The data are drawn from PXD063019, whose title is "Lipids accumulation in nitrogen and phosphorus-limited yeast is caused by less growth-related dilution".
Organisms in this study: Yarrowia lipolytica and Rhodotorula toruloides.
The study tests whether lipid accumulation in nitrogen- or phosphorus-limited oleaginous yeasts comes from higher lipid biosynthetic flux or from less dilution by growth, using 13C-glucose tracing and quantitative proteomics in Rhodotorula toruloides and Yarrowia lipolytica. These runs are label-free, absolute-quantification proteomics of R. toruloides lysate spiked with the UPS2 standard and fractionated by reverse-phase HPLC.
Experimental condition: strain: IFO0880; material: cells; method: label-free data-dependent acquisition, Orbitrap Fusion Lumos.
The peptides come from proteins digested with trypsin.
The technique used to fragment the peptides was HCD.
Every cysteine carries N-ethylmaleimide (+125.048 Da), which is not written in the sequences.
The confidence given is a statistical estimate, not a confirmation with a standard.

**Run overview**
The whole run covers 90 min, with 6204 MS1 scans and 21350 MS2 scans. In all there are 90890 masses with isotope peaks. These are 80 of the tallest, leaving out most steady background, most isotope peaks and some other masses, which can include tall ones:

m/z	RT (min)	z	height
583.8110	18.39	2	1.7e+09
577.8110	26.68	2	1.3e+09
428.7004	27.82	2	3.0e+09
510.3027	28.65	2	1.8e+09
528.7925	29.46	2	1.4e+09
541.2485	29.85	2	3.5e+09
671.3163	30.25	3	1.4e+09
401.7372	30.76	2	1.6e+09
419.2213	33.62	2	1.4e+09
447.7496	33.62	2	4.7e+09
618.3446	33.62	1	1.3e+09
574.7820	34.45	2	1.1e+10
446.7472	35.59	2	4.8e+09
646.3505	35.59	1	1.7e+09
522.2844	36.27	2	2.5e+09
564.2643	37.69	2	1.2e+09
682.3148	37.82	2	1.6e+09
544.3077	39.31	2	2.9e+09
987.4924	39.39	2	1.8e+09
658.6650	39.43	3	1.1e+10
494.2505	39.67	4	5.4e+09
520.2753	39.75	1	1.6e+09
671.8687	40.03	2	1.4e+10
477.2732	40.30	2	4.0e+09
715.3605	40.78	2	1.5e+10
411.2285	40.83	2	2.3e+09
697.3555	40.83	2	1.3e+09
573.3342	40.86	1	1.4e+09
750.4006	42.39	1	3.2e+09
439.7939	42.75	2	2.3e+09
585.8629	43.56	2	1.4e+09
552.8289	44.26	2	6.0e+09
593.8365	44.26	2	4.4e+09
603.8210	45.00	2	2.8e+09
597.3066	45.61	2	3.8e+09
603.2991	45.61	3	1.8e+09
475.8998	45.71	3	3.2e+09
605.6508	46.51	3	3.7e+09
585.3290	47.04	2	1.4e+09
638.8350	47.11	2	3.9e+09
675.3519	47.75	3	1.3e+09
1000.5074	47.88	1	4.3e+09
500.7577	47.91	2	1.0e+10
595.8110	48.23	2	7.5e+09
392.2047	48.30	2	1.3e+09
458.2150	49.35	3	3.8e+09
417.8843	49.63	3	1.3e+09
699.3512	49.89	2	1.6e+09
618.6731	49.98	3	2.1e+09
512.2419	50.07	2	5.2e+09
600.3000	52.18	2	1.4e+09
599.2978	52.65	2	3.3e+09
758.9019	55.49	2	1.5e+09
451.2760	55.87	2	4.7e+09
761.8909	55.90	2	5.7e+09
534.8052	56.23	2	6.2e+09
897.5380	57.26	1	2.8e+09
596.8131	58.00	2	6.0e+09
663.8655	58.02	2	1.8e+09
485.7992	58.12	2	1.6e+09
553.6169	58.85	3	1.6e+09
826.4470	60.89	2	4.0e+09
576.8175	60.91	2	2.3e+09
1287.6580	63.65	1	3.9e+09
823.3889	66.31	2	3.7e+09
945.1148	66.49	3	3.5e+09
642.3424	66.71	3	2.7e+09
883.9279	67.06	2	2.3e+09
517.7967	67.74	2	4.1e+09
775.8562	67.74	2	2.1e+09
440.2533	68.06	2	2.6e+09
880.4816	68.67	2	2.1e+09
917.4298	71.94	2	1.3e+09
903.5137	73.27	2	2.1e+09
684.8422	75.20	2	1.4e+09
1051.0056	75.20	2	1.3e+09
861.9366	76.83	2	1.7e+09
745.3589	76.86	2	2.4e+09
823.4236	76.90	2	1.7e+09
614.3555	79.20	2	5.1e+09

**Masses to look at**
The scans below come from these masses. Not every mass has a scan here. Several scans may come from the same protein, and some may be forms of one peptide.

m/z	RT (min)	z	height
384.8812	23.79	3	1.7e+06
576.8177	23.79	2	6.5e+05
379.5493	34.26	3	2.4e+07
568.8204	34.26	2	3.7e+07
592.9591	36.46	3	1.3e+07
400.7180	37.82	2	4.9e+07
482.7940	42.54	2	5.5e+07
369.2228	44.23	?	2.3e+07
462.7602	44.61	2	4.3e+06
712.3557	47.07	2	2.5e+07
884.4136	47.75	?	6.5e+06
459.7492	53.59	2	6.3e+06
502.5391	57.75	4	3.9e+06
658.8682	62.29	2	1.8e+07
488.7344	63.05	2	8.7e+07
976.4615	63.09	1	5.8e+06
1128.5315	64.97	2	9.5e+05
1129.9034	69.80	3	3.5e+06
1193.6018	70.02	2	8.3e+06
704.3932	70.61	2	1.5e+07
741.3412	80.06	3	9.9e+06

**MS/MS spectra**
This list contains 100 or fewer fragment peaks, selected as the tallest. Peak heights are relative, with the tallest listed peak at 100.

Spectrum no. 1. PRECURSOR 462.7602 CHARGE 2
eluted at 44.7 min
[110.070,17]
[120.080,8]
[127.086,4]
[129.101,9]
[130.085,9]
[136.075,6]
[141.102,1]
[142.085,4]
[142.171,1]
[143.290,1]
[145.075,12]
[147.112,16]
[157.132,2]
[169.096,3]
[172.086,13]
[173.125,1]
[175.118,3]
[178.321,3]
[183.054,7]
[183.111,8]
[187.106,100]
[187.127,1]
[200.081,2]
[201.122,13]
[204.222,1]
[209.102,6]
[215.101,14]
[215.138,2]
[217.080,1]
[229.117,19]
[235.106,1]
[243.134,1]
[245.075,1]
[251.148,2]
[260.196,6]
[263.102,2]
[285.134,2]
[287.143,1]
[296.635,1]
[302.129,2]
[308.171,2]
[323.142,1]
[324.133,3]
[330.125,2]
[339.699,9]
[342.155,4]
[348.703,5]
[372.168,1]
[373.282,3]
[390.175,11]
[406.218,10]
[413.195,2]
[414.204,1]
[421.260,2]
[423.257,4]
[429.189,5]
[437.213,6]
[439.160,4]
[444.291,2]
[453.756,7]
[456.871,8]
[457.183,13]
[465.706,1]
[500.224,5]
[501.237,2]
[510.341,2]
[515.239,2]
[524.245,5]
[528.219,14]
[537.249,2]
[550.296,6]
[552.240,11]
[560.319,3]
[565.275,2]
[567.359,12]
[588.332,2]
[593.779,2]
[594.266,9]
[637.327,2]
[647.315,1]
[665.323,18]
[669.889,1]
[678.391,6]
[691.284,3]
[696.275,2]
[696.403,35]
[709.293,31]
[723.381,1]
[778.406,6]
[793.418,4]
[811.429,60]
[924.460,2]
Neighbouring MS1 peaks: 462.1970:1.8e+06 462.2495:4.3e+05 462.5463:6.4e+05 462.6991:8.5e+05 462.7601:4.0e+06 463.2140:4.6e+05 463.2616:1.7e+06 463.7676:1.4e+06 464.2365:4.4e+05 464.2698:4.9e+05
Fragment ions: 147.112 y1 +K, 260.196 y2 +I, 373.282 y3 +L, 510.341 y4 +H, 567.359 y5 +G, 696.403 y6 +E, 348.703 y6²⁺, 811.429 y7 +D, 406.218 y7²⁺, 229.117 b2 +LD, 552.240 b5 +EGH, 665.323 b6 +L, 778.406 b7 +I, 129.101 y1-H2O, 130.085 y1-NH3, 678.391 y6-H2O, 339.699 y6-H2O²⁺, 793.418 y7-H2O, 647.315 b6-H2O, 201.122 a2, 524.245 a5, 637.327 a6, 453.756 precursor-H2O²⁺, 217.080 int. DE-CO, 245.075 int. DE, 251.148 int. HL, 308.171 int. GHL, 437.213 int. EGHL, 110.070 immonium H
Top hit: LDEGHLIK
Estimated probability: 50%
Close rivals: LDEGHIIK (confidence 50%)
I/L variants: identical fragment masses.

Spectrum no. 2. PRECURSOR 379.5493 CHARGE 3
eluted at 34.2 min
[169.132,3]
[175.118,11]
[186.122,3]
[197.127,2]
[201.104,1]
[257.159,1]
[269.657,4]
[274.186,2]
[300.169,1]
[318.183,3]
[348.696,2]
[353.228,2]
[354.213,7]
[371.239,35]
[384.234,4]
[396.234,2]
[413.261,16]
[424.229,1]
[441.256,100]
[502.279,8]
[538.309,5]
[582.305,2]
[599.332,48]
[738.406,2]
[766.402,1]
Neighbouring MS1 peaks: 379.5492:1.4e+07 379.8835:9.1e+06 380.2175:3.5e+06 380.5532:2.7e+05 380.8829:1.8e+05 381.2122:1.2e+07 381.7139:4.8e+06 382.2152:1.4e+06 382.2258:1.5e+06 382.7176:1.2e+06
Fragment ions: 175.118 y1 +R, 274.186 y2 +V, 371.239 y3 +P, 186.122 y3²⁺, 502.279 y4 +M, 599.332 y5 +P, 300.169 y5²⁺, 348.696 y6²⁺ +P, 384.234 b4, 441.256 b5 +G, 538.309 b6 +P, 269.657 b6²⁺, 318.183 b7²⁺ +P, 766.402 b8 +M, 257.159 y2-NH3, 353.228 y3-H2O, 354.213 y3-NH3, 582.305 y5-NH3, 424.229 b5-NH3, 413.261 a5, 738.406 a8, 169.132 int. PV-CO, 197.127 int. PV
Top hit: RLGGGPPMPVR
Estimated probability: 99%

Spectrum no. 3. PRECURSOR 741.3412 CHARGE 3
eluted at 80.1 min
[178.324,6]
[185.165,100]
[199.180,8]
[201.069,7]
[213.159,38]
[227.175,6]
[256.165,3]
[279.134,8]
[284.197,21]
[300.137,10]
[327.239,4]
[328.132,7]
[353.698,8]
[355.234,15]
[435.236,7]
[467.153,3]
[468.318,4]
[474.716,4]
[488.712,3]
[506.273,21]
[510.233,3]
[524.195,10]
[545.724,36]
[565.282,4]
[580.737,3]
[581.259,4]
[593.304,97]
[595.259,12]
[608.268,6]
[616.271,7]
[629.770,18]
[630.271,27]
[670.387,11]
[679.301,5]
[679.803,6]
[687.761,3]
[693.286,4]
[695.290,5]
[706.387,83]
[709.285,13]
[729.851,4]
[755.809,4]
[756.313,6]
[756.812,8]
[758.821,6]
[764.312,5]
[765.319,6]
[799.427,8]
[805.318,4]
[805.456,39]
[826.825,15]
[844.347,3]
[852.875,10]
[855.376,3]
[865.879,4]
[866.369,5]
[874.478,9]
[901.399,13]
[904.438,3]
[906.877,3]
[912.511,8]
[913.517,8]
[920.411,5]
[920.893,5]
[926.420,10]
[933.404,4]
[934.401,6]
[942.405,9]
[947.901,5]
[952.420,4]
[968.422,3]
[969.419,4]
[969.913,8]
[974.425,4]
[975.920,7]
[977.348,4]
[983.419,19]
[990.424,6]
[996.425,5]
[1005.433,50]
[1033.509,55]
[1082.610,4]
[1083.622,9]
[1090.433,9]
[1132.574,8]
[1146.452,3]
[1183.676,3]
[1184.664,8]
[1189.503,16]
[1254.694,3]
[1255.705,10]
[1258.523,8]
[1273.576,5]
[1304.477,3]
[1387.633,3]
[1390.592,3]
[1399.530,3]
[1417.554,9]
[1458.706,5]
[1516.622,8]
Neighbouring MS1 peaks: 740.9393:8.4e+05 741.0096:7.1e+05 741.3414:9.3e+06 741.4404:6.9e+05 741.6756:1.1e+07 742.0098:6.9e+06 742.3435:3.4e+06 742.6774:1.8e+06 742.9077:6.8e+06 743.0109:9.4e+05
Fragment ions: no assignments
Top hit: none found

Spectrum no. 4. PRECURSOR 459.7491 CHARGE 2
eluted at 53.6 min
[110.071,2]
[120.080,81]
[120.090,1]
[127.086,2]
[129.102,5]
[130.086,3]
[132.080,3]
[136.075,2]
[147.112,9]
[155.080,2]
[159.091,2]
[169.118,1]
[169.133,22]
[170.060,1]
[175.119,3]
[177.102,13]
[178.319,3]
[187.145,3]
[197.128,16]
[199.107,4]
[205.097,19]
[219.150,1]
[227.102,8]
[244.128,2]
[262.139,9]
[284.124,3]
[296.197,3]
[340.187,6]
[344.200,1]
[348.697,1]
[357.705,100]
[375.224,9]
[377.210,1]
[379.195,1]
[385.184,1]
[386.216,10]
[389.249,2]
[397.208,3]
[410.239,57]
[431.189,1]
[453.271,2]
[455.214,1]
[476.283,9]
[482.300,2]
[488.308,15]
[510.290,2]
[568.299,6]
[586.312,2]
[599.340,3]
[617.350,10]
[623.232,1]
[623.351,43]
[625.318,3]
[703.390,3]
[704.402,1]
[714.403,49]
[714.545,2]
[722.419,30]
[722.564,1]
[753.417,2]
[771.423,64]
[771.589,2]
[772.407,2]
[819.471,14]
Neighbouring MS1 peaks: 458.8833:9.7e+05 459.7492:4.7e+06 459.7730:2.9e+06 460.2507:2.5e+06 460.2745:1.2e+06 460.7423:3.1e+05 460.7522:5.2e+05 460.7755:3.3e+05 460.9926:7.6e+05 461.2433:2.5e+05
Fragment ions: 147.112 y1 +K, 262.139 y2 +D, 375.224 y3 +L, 488.308 y4 +L, 617.350 y5 +E, 714.403 y6 +P, 357.705 y6²⁺, 771.423 y7 +G, 386.216 y7²⁺, 205.097 b2 +FG, 431.189 b4 +PE, 129.102 y1-H2O, 130.086 y1-NH3, 244.128 y2-H2O, 599.340 y5-H2O, 348.697 y6-H2O²⁺, 753.417 y7-H2O, 377.210 y7-H2O²⁺, 177.102 a2, 127.086 int. GP-CO, 155.080 int. GP, 199.107 int. PE-CO, 227.102 int. PE, 284.124 int. GPE, 340.187 int. PEL, 397.208 int. GPEL, 453.271 int. PELL, 568.299 int. PELLD, 120.080 immonium F
Top hit: FGPELLDK
Estimated probability: 99%
Apparently also in the isolation window: VPVFSTLR [z=2] - 175.119 y1, 197.128 b2, 296.197 b3, 389.249 y3, 476.283 y4, 623.351 y5, 722.419 y6, 819.471 y7

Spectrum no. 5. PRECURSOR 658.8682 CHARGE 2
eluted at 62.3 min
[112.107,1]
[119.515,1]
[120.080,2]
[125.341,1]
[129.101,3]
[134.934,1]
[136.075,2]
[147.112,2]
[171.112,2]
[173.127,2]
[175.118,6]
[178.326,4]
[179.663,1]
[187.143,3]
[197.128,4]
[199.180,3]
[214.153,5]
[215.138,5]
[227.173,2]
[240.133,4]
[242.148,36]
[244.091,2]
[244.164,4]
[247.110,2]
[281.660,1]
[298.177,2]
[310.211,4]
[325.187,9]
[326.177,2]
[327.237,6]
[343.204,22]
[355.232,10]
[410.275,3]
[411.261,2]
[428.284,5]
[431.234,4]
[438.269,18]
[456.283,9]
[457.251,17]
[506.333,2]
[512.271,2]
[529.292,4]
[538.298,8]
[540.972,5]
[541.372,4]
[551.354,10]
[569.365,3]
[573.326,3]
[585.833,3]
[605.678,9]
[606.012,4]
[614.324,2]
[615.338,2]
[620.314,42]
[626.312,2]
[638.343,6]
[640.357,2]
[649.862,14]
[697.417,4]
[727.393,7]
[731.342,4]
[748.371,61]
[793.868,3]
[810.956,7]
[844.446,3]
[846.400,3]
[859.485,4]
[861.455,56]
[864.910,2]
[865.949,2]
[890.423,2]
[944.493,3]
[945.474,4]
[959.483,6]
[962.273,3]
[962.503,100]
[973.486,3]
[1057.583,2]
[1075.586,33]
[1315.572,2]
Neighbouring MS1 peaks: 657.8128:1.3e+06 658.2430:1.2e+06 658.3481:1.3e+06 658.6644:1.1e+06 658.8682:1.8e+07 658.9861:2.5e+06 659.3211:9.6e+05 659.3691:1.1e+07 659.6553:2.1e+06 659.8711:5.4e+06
Fragment ions: 175.118 y1 +R, 343.204 y3 +PA, 457.251 y4 +N, 620.314 y5 +Y, 748.371 y6 +Q, 861.455 y7 +L, 431.234 y7²⁺, 962.503 y8 +T, 1075.586 y9 +L, 538.298 y9²⁺, 242.148 b3 +AGI, 355.232 b4 +L, 456.283 b5 +T, 569.365 b6 +L, 697.417 b7 +Q, 326.177 y3-NH3, 731.342 y6-NH3, 944.493 y8-H2O, 945.474 y8-NH3, 1057.583 y9-H2O, 529.292 y9-H2O²⁺, 585.833 y10-H2O²⁺, 438.269 b5-H2O, 551.354 b6-H2O, 214.153 a3, 327.237 a4, 428.284 a5, 541.372 a6, 649.862 precursor-H2O²⁺, 171.112 int. GI, 187.143 int. LT-CO, 197.128 int. LT-H2O, 199.180 int. IL-CO, 215.138 int. LT, 227.173 int. IL, 136.075 immonium Y
Top hit: AGILTLQYNPAR
Estimated probability: 99%

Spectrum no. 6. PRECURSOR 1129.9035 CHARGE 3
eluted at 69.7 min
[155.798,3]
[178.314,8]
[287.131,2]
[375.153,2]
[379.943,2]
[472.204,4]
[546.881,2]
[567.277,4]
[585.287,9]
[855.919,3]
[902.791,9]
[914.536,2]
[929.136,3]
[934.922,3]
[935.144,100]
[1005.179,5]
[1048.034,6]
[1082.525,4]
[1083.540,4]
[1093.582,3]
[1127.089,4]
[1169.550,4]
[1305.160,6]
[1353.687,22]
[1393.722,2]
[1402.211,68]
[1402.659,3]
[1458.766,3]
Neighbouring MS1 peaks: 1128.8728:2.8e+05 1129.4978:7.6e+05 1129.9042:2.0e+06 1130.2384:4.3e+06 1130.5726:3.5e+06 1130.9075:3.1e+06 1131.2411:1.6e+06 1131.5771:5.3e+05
Fragment ions: 1093.582 y11, 1048.034 y22²⁺, 1305.160 y28²⁺, 1353.687 y29²⁺ +P, 1402.211 y30²⁺ +P, 1458.766 y31²⁺ +L, 375.153 b4, 472.204 b5 +P, 585.287 b6 +L, 567.277 b6-H2O
Top hit: SATDPLPPPSTASAPSPSAASPVHAIATLSSSASTR
Estimated probability: 90%

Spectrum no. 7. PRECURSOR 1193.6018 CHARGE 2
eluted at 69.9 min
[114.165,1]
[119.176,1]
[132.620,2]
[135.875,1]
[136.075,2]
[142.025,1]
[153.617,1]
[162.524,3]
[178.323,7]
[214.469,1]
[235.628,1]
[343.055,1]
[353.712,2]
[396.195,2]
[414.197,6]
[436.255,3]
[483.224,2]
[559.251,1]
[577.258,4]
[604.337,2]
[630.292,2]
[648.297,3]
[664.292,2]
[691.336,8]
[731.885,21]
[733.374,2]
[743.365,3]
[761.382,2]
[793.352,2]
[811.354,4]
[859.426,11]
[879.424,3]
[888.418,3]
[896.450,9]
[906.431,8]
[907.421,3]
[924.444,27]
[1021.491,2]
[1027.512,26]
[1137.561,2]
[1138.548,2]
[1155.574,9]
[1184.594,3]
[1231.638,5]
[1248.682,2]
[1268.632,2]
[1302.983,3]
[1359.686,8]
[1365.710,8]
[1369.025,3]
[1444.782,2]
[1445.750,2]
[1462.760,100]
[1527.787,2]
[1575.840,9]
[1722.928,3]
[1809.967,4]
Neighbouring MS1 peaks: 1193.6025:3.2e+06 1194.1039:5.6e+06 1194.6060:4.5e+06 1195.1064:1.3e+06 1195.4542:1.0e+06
Fragment ions: 691.336 y7, 859.426 y9 +PA, 1027.512 y11 +PA, 1155.574 y12 +Q, 1365.710 y14 +PI, 1462.760 y15 +P, 731.885 y15²⁺, 1575.840 y16 +L, 1722.928 y17 +F, 1809.967 y18 +S, 577.258 b5, 664.292 b6 +S, 811.354 b7 +F, 924.444 b8 +L, 1021.491 b9 +P, 1231.638 b11 +PI, 1359.686 b12 +Q, 1527.787 b14 +PA, 1137.561 y12-H2O, 1138.548 y12-NH3, 1445.750 y15-NH3, 559.251 b5-H2O, 793.352 b7-H2O, 906.431 b8-H2O, 907.421 b8-NH3, 896.450 a8, 1184.594 precursor-H2O²⁺, 414.197 int. PTSQ, 436.255 int. PPIQ, 648.297 int. PTSQSF, 136.075 immonium Y
Top hit: YPTSQSFLPPIQPAPAPSTSSGR
Estimated probability: 90%

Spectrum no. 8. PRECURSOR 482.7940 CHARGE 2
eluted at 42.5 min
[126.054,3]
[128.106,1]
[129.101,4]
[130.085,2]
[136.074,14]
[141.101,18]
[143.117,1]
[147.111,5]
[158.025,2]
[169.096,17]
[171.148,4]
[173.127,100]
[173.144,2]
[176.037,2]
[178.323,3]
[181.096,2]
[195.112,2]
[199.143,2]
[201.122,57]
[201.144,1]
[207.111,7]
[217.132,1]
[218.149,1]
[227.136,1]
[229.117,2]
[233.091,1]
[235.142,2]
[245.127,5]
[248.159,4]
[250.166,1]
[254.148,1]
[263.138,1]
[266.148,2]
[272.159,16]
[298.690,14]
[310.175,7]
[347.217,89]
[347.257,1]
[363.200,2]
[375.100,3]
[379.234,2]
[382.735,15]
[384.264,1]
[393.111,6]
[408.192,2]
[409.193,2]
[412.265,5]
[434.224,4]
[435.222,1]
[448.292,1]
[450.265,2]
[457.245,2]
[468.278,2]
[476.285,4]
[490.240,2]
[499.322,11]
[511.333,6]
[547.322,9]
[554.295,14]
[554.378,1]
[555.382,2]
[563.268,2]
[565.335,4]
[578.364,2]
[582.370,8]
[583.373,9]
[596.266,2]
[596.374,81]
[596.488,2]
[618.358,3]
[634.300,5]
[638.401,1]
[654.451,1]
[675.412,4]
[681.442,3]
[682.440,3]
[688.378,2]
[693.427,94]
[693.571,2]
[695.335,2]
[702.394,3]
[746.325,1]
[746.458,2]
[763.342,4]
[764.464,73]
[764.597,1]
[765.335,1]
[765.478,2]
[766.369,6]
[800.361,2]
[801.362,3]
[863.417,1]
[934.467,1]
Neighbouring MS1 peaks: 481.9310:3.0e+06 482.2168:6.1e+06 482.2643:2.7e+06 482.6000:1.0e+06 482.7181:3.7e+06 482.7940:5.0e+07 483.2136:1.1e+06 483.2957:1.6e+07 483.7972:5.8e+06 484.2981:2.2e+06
Fragment ions: 147.111 y1 +K, 218.149 y2 +A, 499.322 y5 +PAL, 250.166 y5²⁺, 596.374 y6 +P, 298.690 y6²⁺, 693.427 y7 +P, 347.217 y7²⁺, 764.464 y8 +A, 382.735 y8²⁺, 201.122 b2 +SI, 272.159 b3 +A, 129.101 y1-H2O, 130.085 y1-NH3, 254.148 b3-H2O, 173.127 a2, 141.101 int. AP-CO, 169.096 int. AP, 195.112 int. PP, 266.148 int. APP, 363.200 int. APPP, 379.234 int. IAPP, 476.285 int. PPPAL, 547.322 int. PPPALA
Top hit: SIAPPPALAK
Estimated probability: 99%
Apparently also in the isolation window: RAAIVAVEAEGETK [z=3] - 248.159 y2, 412.265 b4, 434.224 y4, 511.333 b5, 563.268 y5, 582.370 b6, 634.300 y6, 681.442 b7, 763.342 y7

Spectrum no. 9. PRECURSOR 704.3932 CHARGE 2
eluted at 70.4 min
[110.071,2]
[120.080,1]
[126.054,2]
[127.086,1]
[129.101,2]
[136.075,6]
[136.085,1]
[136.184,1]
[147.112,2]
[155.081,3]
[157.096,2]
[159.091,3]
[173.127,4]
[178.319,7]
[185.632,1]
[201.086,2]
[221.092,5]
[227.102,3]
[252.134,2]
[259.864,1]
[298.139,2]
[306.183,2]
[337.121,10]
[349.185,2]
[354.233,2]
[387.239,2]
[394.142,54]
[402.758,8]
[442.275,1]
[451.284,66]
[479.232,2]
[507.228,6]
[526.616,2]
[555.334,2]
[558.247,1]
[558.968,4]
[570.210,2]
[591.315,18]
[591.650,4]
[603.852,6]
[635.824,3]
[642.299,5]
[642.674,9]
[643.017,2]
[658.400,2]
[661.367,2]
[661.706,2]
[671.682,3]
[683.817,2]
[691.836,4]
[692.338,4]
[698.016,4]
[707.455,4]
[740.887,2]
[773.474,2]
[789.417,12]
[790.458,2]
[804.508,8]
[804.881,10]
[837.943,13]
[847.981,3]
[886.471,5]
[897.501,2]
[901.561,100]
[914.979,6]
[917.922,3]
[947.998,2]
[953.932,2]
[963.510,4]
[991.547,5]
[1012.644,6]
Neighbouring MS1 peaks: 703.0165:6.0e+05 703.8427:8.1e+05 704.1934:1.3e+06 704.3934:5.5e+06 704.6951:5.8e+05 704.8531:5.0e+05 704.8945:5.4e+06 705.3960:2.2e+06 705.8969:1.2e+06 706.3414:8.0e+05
Fragment ions: 147.112 y1 +K, 707.455 y6, 354.233 y6²⁺, 804.508 y7 +P, 402.758 y7²⁺, 901.561 y8 +P, 451.284 y8²⁺, 337.121 b2 +[Acetyl]-MY, 394.142 b3 +G, 507.228 b4 +I, 129.101 y1-H2O, 479.232 a4, 221.092 int. YG, 658.400 int. PPPPRL, 136.075 immonium Y
Top hit: [Acetyl]-MYGIPPPPRLPK
Estimated probability: 99%

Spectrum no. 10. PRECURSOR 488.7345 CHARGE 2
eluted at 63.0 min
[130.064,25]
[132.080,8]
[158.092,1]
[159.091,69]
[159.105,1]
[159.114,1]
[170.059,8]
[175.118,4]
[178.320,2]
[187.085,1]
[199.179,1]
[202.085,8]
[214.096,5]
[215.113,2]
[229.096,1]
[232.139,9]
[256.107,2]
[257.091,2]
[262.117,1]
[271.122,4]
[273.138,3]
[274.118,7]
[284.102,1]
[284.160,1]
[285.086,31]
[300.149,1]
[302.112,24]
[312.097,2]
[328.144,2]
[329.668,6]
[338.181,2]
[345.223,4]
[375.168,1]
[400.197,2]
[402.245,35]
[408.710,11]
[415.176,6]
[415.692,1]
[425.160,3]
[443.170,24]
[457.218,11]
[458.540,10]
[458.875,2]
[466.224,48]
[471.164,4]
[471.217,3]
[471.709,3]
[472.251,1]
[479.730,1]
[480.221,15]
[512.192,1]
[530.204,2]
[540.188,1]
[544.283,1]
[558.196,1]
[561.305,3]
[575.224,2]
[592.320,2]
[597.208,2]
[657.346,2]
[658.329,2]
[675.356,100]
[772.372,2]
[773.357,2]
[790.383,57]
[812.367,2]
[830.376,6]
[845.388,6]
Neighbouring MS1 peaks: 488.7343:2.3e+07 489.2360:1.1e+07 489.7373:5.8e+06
Fragment ions: 175.118 y1 +R, 232.139 y2 +G, 345.223 y3 +L, 402.245 y4 +G, 675.356 y6 +WS, 338.181 y6²⁺, 790.383 y7 +D, 302.112 b2 +WD, 575.224 b4 +WS, 158.092 y1-NH3, 215.113 y2-NH3, 472.251 y5-NH3, 657.346 y6-H2O, 658.329 y6-NH3, 329.668 y6-NH3²⁺, 772.372 y7-H2O, 773.357 y7-NH3, 284.102 b2-H2O, 274.118 a2, 479.730 precursor-H2O²⁺, 480.221 precursor-NH3²⁺, 159.091 immonium W
Top hit: WDWSGLGR
Estimated probability: 99%

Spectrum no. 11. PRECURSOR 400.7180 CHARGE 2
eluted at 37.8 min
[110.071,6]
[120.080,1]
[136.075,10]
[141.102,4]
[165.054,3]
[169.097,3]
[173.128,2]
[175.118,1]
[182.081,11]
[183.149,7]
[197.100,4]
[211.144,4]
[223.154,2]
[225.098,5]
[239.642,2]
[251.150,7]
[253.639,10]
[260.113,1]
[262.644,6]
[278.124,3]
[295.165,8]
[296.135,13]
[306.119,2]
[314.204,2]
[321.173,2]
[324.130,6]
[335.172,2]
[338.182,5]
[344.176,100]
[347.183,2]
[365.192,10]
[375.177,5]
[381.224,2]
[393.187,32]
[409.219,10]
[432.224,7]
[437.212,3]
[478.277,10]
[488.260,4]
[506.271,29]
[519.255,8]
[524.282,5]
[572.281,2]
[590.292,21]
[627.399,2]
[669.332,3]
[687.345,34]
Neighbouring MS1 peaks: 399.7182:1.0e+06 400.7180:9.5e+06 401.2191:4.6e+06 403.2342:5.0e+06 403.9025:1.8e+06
Fragment ions: 182.081 y1 +Y, 295.165 y2 +L, 432.224 y3 +H, 519.255 y4 +S, 590.292 y5 +A, 687.345 y6 +P, 344.176 y6²⁺, 211.144 b2 +LP, 506.271 b5 +ASH, 253.639 b5²⁺, 572.281 y5-H2O, 669.332 y6-H2O, 335.172 y6-H2O²⁺, 488.260 b5-H2O, 183.149 a2, 478.277 a5, 141.102 int. PA-CO, 169.097 int. PA, 223.154 int. HL-CO, 225.098 int. SH, 251.150 int. HL, 278.124 int. ASH-H2O, 296.135 int. ASH, 338.182 int. SHL, 393.187 int. PASH, 409.219 int. ASHL, 110.071 immonium H, 136.075 immonium Y
Top hit: LPASHLY
Estimated probability: 99%

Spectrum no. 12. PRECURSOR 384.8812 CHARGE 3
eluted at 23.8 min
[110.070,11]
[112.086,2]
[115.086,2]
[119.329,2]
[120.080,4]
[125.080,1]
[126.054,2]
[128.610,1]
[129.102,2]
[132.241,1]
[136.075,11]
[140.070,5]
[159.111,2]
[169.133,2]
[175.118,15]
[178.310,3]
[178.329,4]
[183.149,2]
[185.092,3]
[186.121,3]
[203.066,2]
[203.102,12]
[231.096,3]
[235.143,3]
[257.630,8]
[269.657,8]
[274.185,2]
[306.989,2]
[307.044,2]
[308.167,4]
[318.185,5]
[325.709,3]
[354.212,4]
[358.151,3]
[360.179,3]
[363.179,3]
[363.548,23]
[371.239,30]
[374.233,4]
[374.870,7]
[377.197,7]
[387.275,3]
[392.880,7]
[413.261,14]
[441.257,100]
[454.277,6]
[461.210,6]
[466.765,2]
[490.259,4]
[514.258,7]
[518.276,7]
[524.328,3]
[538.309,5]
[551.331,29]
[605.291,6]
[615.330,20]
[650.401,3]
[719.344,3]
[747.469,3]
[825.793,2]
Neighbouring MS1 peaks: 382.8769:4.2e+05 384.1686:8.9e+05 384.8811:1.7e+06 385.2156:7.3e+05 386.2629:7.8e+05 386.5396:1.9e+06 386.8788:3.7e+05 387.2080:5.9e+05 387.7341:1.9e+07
Against scan 2, this peptide measures about 16.00 Da heavier. Shared peaks include that scan's b5, b6, b6²⁺, b7²⁺, y1, y2, y3 and y3²⁺. Moved by the same mass, divided by the ion's charge: scan 2's y4 to 518.276, y5 to 615.330, y5²⁺ to 308.167.
Fragment ions: 175.118 y1 +R, 274.185 y2 +V, 371.239 y3 +P, 186.121 y3²⁺, 518.276 y4 +M[Oxidation], 615.330 y5 +P, 308.167 y5²⁺, 441.257 b5, 538.309 b6 +P, 269.657 b6²⁺, 318.185 b7²⁺ +P, 354.212 y3-NH3, 454.277 y4-CH4SO, 551.331 y5-CH4SO, 490.259 y10-NH3²⁺, 413.261 a5, 363.548 precursor-CH4SO³⁺, 112.086 immonium R-NH3
Top hit: RLGGGPPM[Oxidation]PVR
Estimated probability: 99%

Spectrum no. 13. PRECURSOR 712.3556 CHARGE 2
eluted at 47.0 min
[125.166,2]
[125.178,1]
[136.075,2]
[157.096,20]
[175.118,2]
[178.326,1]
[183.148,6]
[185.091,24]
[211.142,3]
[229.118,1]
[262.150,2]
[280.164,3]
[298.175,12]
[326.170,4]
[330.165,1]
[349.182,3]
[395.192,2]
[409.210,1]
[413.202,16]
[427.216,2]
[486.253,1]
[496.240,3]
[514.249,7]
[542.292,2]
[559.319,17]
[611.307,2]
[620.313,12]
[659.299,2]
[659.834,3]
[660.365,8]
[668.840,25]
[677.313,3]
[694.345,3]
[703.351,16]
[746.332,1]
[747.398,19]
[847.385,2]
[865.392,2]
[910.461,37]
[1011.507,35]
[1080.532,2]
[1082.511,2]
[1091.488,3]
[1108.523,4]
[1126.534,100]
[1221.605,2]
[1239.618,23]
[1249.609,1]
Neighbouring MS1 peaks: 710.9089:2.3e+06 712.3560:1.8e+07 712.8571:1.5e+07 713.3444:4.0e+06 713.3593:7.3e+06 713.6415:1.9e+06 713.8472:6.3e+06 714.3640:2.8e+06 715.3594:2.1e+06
Fragment ions: 175.118 y1 +R, 262.150 y2 +S, 349.182 y3 +S, 559.319 y5 +PL, 660.365 y6 +T, 747.398 y7 +S, 910.461 y8 +Y, 1011.507 y9 +T, 1126.534 y10 +D, 1239.618 y11 +I, 620.313 y11²⁺, 668.840 y12²⁺ +P, 185.091 b2 +SP, 298.175 b3 +I, 413.202 b4 +D, 514.249 b5 +T, 677.313 b6 +Y, 865.392 b8 +ST, 542.292 y5-NH3, 1108.523 y10-H2O, 1221.605 y11-H2O, 611.307 y11-H2O²⁺, 659.834 y12-H2O²⁺, 280.164 b3-H2O, 395.192 b4-H2O, 496.240 b5-H2O, 659.299 b6-H2O, 746.332 b7-H2O, 847.385 b8-H2O, 157.096 a2, 486.253 a5, 703.351 precursor-H2O²⁺, 183.148 int. PI-CO, 211.142 int. PI, 229.118 int. ID, 326.170 int. PID, 330.165 int. IDT, 427.216 int. PIDT, 136.075 immonium Y
Top hit: SPIDTYSTPLSSR
Estimated probability: 99%

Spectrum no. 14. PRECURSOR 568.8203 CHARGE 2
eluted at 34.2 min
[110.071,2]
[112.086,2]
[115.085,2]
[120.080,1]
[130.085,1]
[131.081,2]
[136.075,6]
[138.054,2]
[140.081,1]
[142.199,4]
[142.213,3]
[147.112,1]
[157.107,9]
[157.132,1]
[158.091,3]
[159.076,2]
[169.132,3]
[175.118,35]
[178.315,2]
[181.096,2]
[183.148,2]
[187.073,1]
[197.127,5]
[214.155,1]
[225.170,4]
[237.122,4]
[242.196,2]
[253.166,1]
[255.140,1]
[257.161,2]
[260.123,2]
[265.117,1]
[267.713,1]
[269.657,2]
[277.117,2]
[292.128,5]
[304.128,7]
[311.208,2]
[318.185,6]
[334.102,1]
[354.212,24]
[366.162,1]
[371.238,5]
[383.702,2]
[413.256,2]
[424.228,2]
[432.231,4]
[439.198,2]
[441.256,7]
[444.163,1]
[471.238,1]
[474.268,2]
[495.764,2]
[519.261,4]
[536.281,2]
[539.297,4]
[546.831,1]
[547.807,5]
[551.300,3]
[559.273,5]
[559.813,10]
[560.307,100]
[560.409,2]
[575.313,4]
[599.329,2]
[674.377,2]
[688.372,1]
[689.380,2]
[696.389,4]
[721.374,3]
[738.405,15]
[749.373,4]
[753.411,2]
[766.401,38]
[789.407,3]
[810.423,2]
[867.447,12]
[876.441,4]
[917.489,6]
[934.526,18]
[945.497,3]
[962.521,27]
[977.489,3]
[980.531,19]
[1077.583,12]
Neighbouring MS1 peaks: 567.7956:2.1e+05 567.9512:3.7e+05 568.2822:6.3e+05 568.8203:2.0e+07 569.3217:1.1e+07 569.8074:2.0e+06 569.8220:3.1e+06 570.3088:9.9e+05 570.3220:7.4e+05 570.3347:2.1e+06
The same neutral mass as scan 2, in a different charge state and at about the same time. Shared peaks include that scan's b5, b6²⁺, b7²⁺, b8, y1, y3 and y5.
Fragment ions: 175.118 y1 +R, 371.238 y3 +PV, 599.329 y5 +PM, 696.389 y6 +P, 753.411 y7 +G, 810.423 y8 +G, 867.447 y9 +G, 980.531 y10 +L, 441.256 b5, 269.657 b6²⁺ +P, 318.185 b7²⁺ +P, 766.401 b8 +M, 383.702 b8²⁺, 432.231 b9²⁺ +P, 962.521 b10 +V, 157.107 y1-H2O, 158.091 y1-NH3, 257.161 y2-NH3, 354.212 y3-NH3, 253.166 b2-NH3, 424.228 b5-NH3, 749.373 b8-NH3, 945.497 b10-NH3, 242.196 a2, 738.405 a8, 934.526 a10, 559.813 precursor-H2O²⁺, 560.307 precursor-NH3²⁺, 169.132 int. PV-CO, 197.127 int. PV, 112.086 immonium R-NH3
Top hit: RLGGGPPMPVR
Estimated probability: 99%

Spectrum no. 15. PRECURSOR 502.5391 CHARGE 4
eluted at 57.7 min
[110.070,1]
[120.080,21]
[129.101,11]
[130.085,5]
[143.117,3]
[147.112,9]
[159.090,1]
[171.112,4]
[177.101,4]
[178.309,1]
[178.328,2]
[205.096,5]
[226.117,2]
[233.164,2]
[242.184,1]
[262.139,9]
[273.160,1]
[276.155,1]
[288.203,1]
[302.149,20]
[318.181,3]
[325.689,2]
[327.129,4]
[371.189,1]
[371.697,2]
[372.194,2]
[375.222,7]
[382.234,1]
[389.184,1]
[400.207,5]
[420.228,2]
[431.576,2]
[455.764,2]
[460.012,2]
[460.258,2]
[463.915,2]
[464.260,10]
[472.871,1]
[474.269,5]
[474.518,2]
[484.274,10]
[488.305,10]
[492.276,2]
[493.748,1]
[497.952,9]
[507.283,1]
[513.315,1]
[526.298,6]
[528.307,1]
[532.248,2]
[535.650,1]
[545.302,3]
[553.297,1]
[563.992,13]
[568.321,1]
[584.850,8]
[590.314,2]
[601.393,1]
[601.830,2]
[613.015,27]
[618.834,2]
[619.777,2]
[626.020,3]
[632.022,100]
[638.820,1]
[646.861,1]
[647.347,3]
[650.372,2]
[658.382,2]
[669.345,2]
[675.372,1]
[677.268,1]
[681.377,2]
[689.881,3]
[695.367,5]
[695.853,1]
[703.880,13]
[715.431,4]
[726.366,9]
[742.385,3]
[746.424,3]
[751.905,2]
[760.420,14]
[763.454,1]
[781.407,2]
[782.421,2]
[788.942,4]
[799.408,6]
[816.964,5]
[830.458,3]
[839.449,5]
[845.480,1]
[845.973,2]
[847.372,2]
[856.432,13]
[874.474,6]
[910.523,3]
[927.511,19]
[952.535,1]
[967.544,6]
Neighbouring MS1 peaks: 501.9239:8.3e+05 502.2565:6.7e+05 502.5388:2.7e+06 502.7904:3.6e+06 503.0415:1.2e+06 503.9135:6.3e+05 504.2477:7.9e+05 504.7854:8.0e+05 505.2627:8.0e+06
Fragment ions: 147.112 y1 +K, 262.139 y2 +D, 375.222 y3 +I, 488.305 y4 +L, 601.393 y5 +I, 715.431 y6 +N, 830.458 y7 +D, 927.511 y8 +P, 464.260 y8²⁺, 528.307 y9²⁺ +K, 584.850 y10²⁺ +I, 788.942 y13²⁺ +HRD, 526.298 y13³⁺, 845.480 y14²⁺ +I, 563.992 y14³⁺, 613.015 y15³⁺ +F, 460.012 y15⁴⁺, 632.022 y16³⁺ +G, 474.269 y16⁴⁺, 171.112 b2 +LG, 318.181 b3 +F, 568.321 b5 +IH, 839.449 b7 +RD, 420.228 b7²⁺, 952.535 b8 +I, 646.861 b11²⁺ +KPD, 431.576 b11³⁺, 703.880 b12²⁺ +N, 760.420 b13²⁺ +I, 507.283 b13³⁺, 816.964 b14²⁺ +L, 129.101 y1-H2O, 130.085 y1-NH3, 695.367 b12-NH3²⁺, 751.905 b13-NH3²⁺, 143.117 a2, 177.101 int. GF-CO, 205.096 int. GF, 242.184 int. IK, 327.129 int. PDN, 513.315 int. RDIK, 553.297 int. PDNIL, 110.070 immonium H, 120.080 immonium F, 474.518 y16⁴⁺ M+1
Top hit: LGFIHRDIKPDNILIDK
Estimated probability: 99%

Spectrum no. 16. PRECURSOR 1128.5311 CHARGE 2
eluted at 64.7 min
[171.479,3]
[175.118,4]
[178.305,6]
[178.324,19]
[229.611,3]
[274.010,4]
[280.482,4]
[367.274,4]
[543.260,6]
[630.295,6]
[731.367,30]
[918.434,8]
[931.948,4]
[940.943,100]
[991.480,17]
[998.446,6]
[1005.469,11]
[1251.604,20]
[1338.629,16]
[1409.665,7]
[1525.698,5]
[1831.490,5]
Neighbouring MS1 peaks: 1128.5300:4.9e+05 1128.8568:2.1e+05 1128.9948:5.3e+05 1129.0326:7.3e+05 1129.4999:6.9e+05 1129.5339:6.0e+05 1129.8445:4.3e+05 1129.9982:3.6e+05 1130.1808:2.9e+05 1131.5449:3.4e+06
Fragment ions: 175.118 y1 +R, 731.367 y7, 991.480 y9 +PY, 1251.604 y11 +PY, 1338.629 y12 +S, 1409.665 y13 +A, 940.943 y17²⁺, 918.434 b8, 1005.469 b9 +S, 1525.698 b13
Top hit: FLDPPYNASPYPYPPSTSSR
Estimated probability: 90%

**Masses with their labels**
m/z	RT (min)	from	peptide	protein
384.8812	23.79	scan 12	RLGGGPPM[Oxidation]PVR	VLRF1 domain-containing protein (A0A0K3CQB2)
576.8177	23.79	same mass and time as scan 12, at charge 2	RLGGGPPM[Oxidation]PVR	VLRF1 domain-containing protein (A0A0K3CQB2)
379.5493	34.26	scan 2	RLGGGPPMPVR	VLRF1 domain-containing protein (A0A0K3CQB2)
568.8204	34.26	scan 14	RLGGGPPMPVR	VLRF1 domain-containing protein (A0A0K3CQB2)
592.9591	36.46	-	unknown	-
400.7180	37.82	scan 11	LPASHLY	VLRF1 domain-containing protein (A0A0K3CQB2)
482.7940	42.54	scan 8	SIAPPPALAK	VLRF1 domain-containing protein (A0A0K3CQB2)
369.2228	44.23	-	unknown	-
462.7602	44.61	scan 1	LDEGHLIK (I or L uncertain)	TATA-binding protein-associated factor mot1 (A0A0K3C4Z0)
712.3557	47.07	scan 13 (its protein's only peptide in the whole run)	SPIDTYSTPLSSR	Adenylosuccinate lyase (A0A061AKE8) (rests on one peptide)
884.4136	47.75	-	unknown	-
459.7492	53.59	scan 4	FGPELLDK	TATA-binding protein-associated factor mot1 (A0A0K3C4Z0)
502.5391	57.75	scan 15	LGFIHRDIKPDNILIDK	Serine/threonine-protein kinase CBK1 (A0A2T0A0Q5)
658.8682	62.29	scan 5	AGILTLQYNPAR	TATA-binding protein-associated factor mot1 (A0A0K3C4Z0)
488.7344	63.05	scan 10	WDWSGLGR	VLRF1 domain-containing protein (A0A0K3CQB2)
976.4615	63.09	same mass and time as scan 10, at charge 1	WDWSGLGR	VLRF1 domain-containing protein (A0A0K3CQB2)
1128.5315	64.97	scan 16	FLDPPYNASPYPYPPSTSSR	VLRF1 domain-containing protein (A0A0K3CQB2)
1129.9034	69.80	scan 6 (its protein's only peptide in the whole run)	SATDPLPPPSTASAPSPSAASPVHAIATLSSSASTR	BY PROTMAP: gi|472581652|gb|EMS19375.1| GPCR,family 3, metabotropic glutamate receptor 5 [Rhodosporidium toruloides NP11] gi|647398385|emb|CDR42244.1| RHTO0S06e11474g1_1 [Rhodosporidium toruloides] (A0A0K3C9C7) (rests on one peptide)
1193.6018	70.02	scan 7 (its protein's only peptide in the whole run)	YPTSQSFLPPIQPAPAPSTSSGR	a variant or close relative of Phenylalanine--tRNA ligase, mitochondrial (A0A511KBT6) (rests on one peptide)
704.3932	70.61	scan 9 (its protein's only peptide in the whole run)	[Acetyl]-MYGIPPPPRLPK	Dol-P-Man:Man(5)GlcNAc(2)-PP-Dol alpha-1,3-mannosyltransferase (A0A061BEZ2) (rests on one peptide)
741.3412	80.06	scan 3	unknown	-

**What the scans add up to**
- Scans 1, 4 and 5: 3 peptides of TATA-binding protein-associated factor mot1 (FGENESH: predicted gene_1.580, A0A0K3C4Z0). These scans cover residues 1169-1180, 1218-1225 and 1582-1589 of its 2019 residues.
- Scans 2, 8, 10, 11, 12, 14 and 16: 5 peptides of VLRF1 domain-containing protein (FGENESH: predicted gene_16.80, A0A0K3CQB2). These scans cover residues 7-13, 422-431, 531-550, 576-583 and 651-661 of its 694 residues.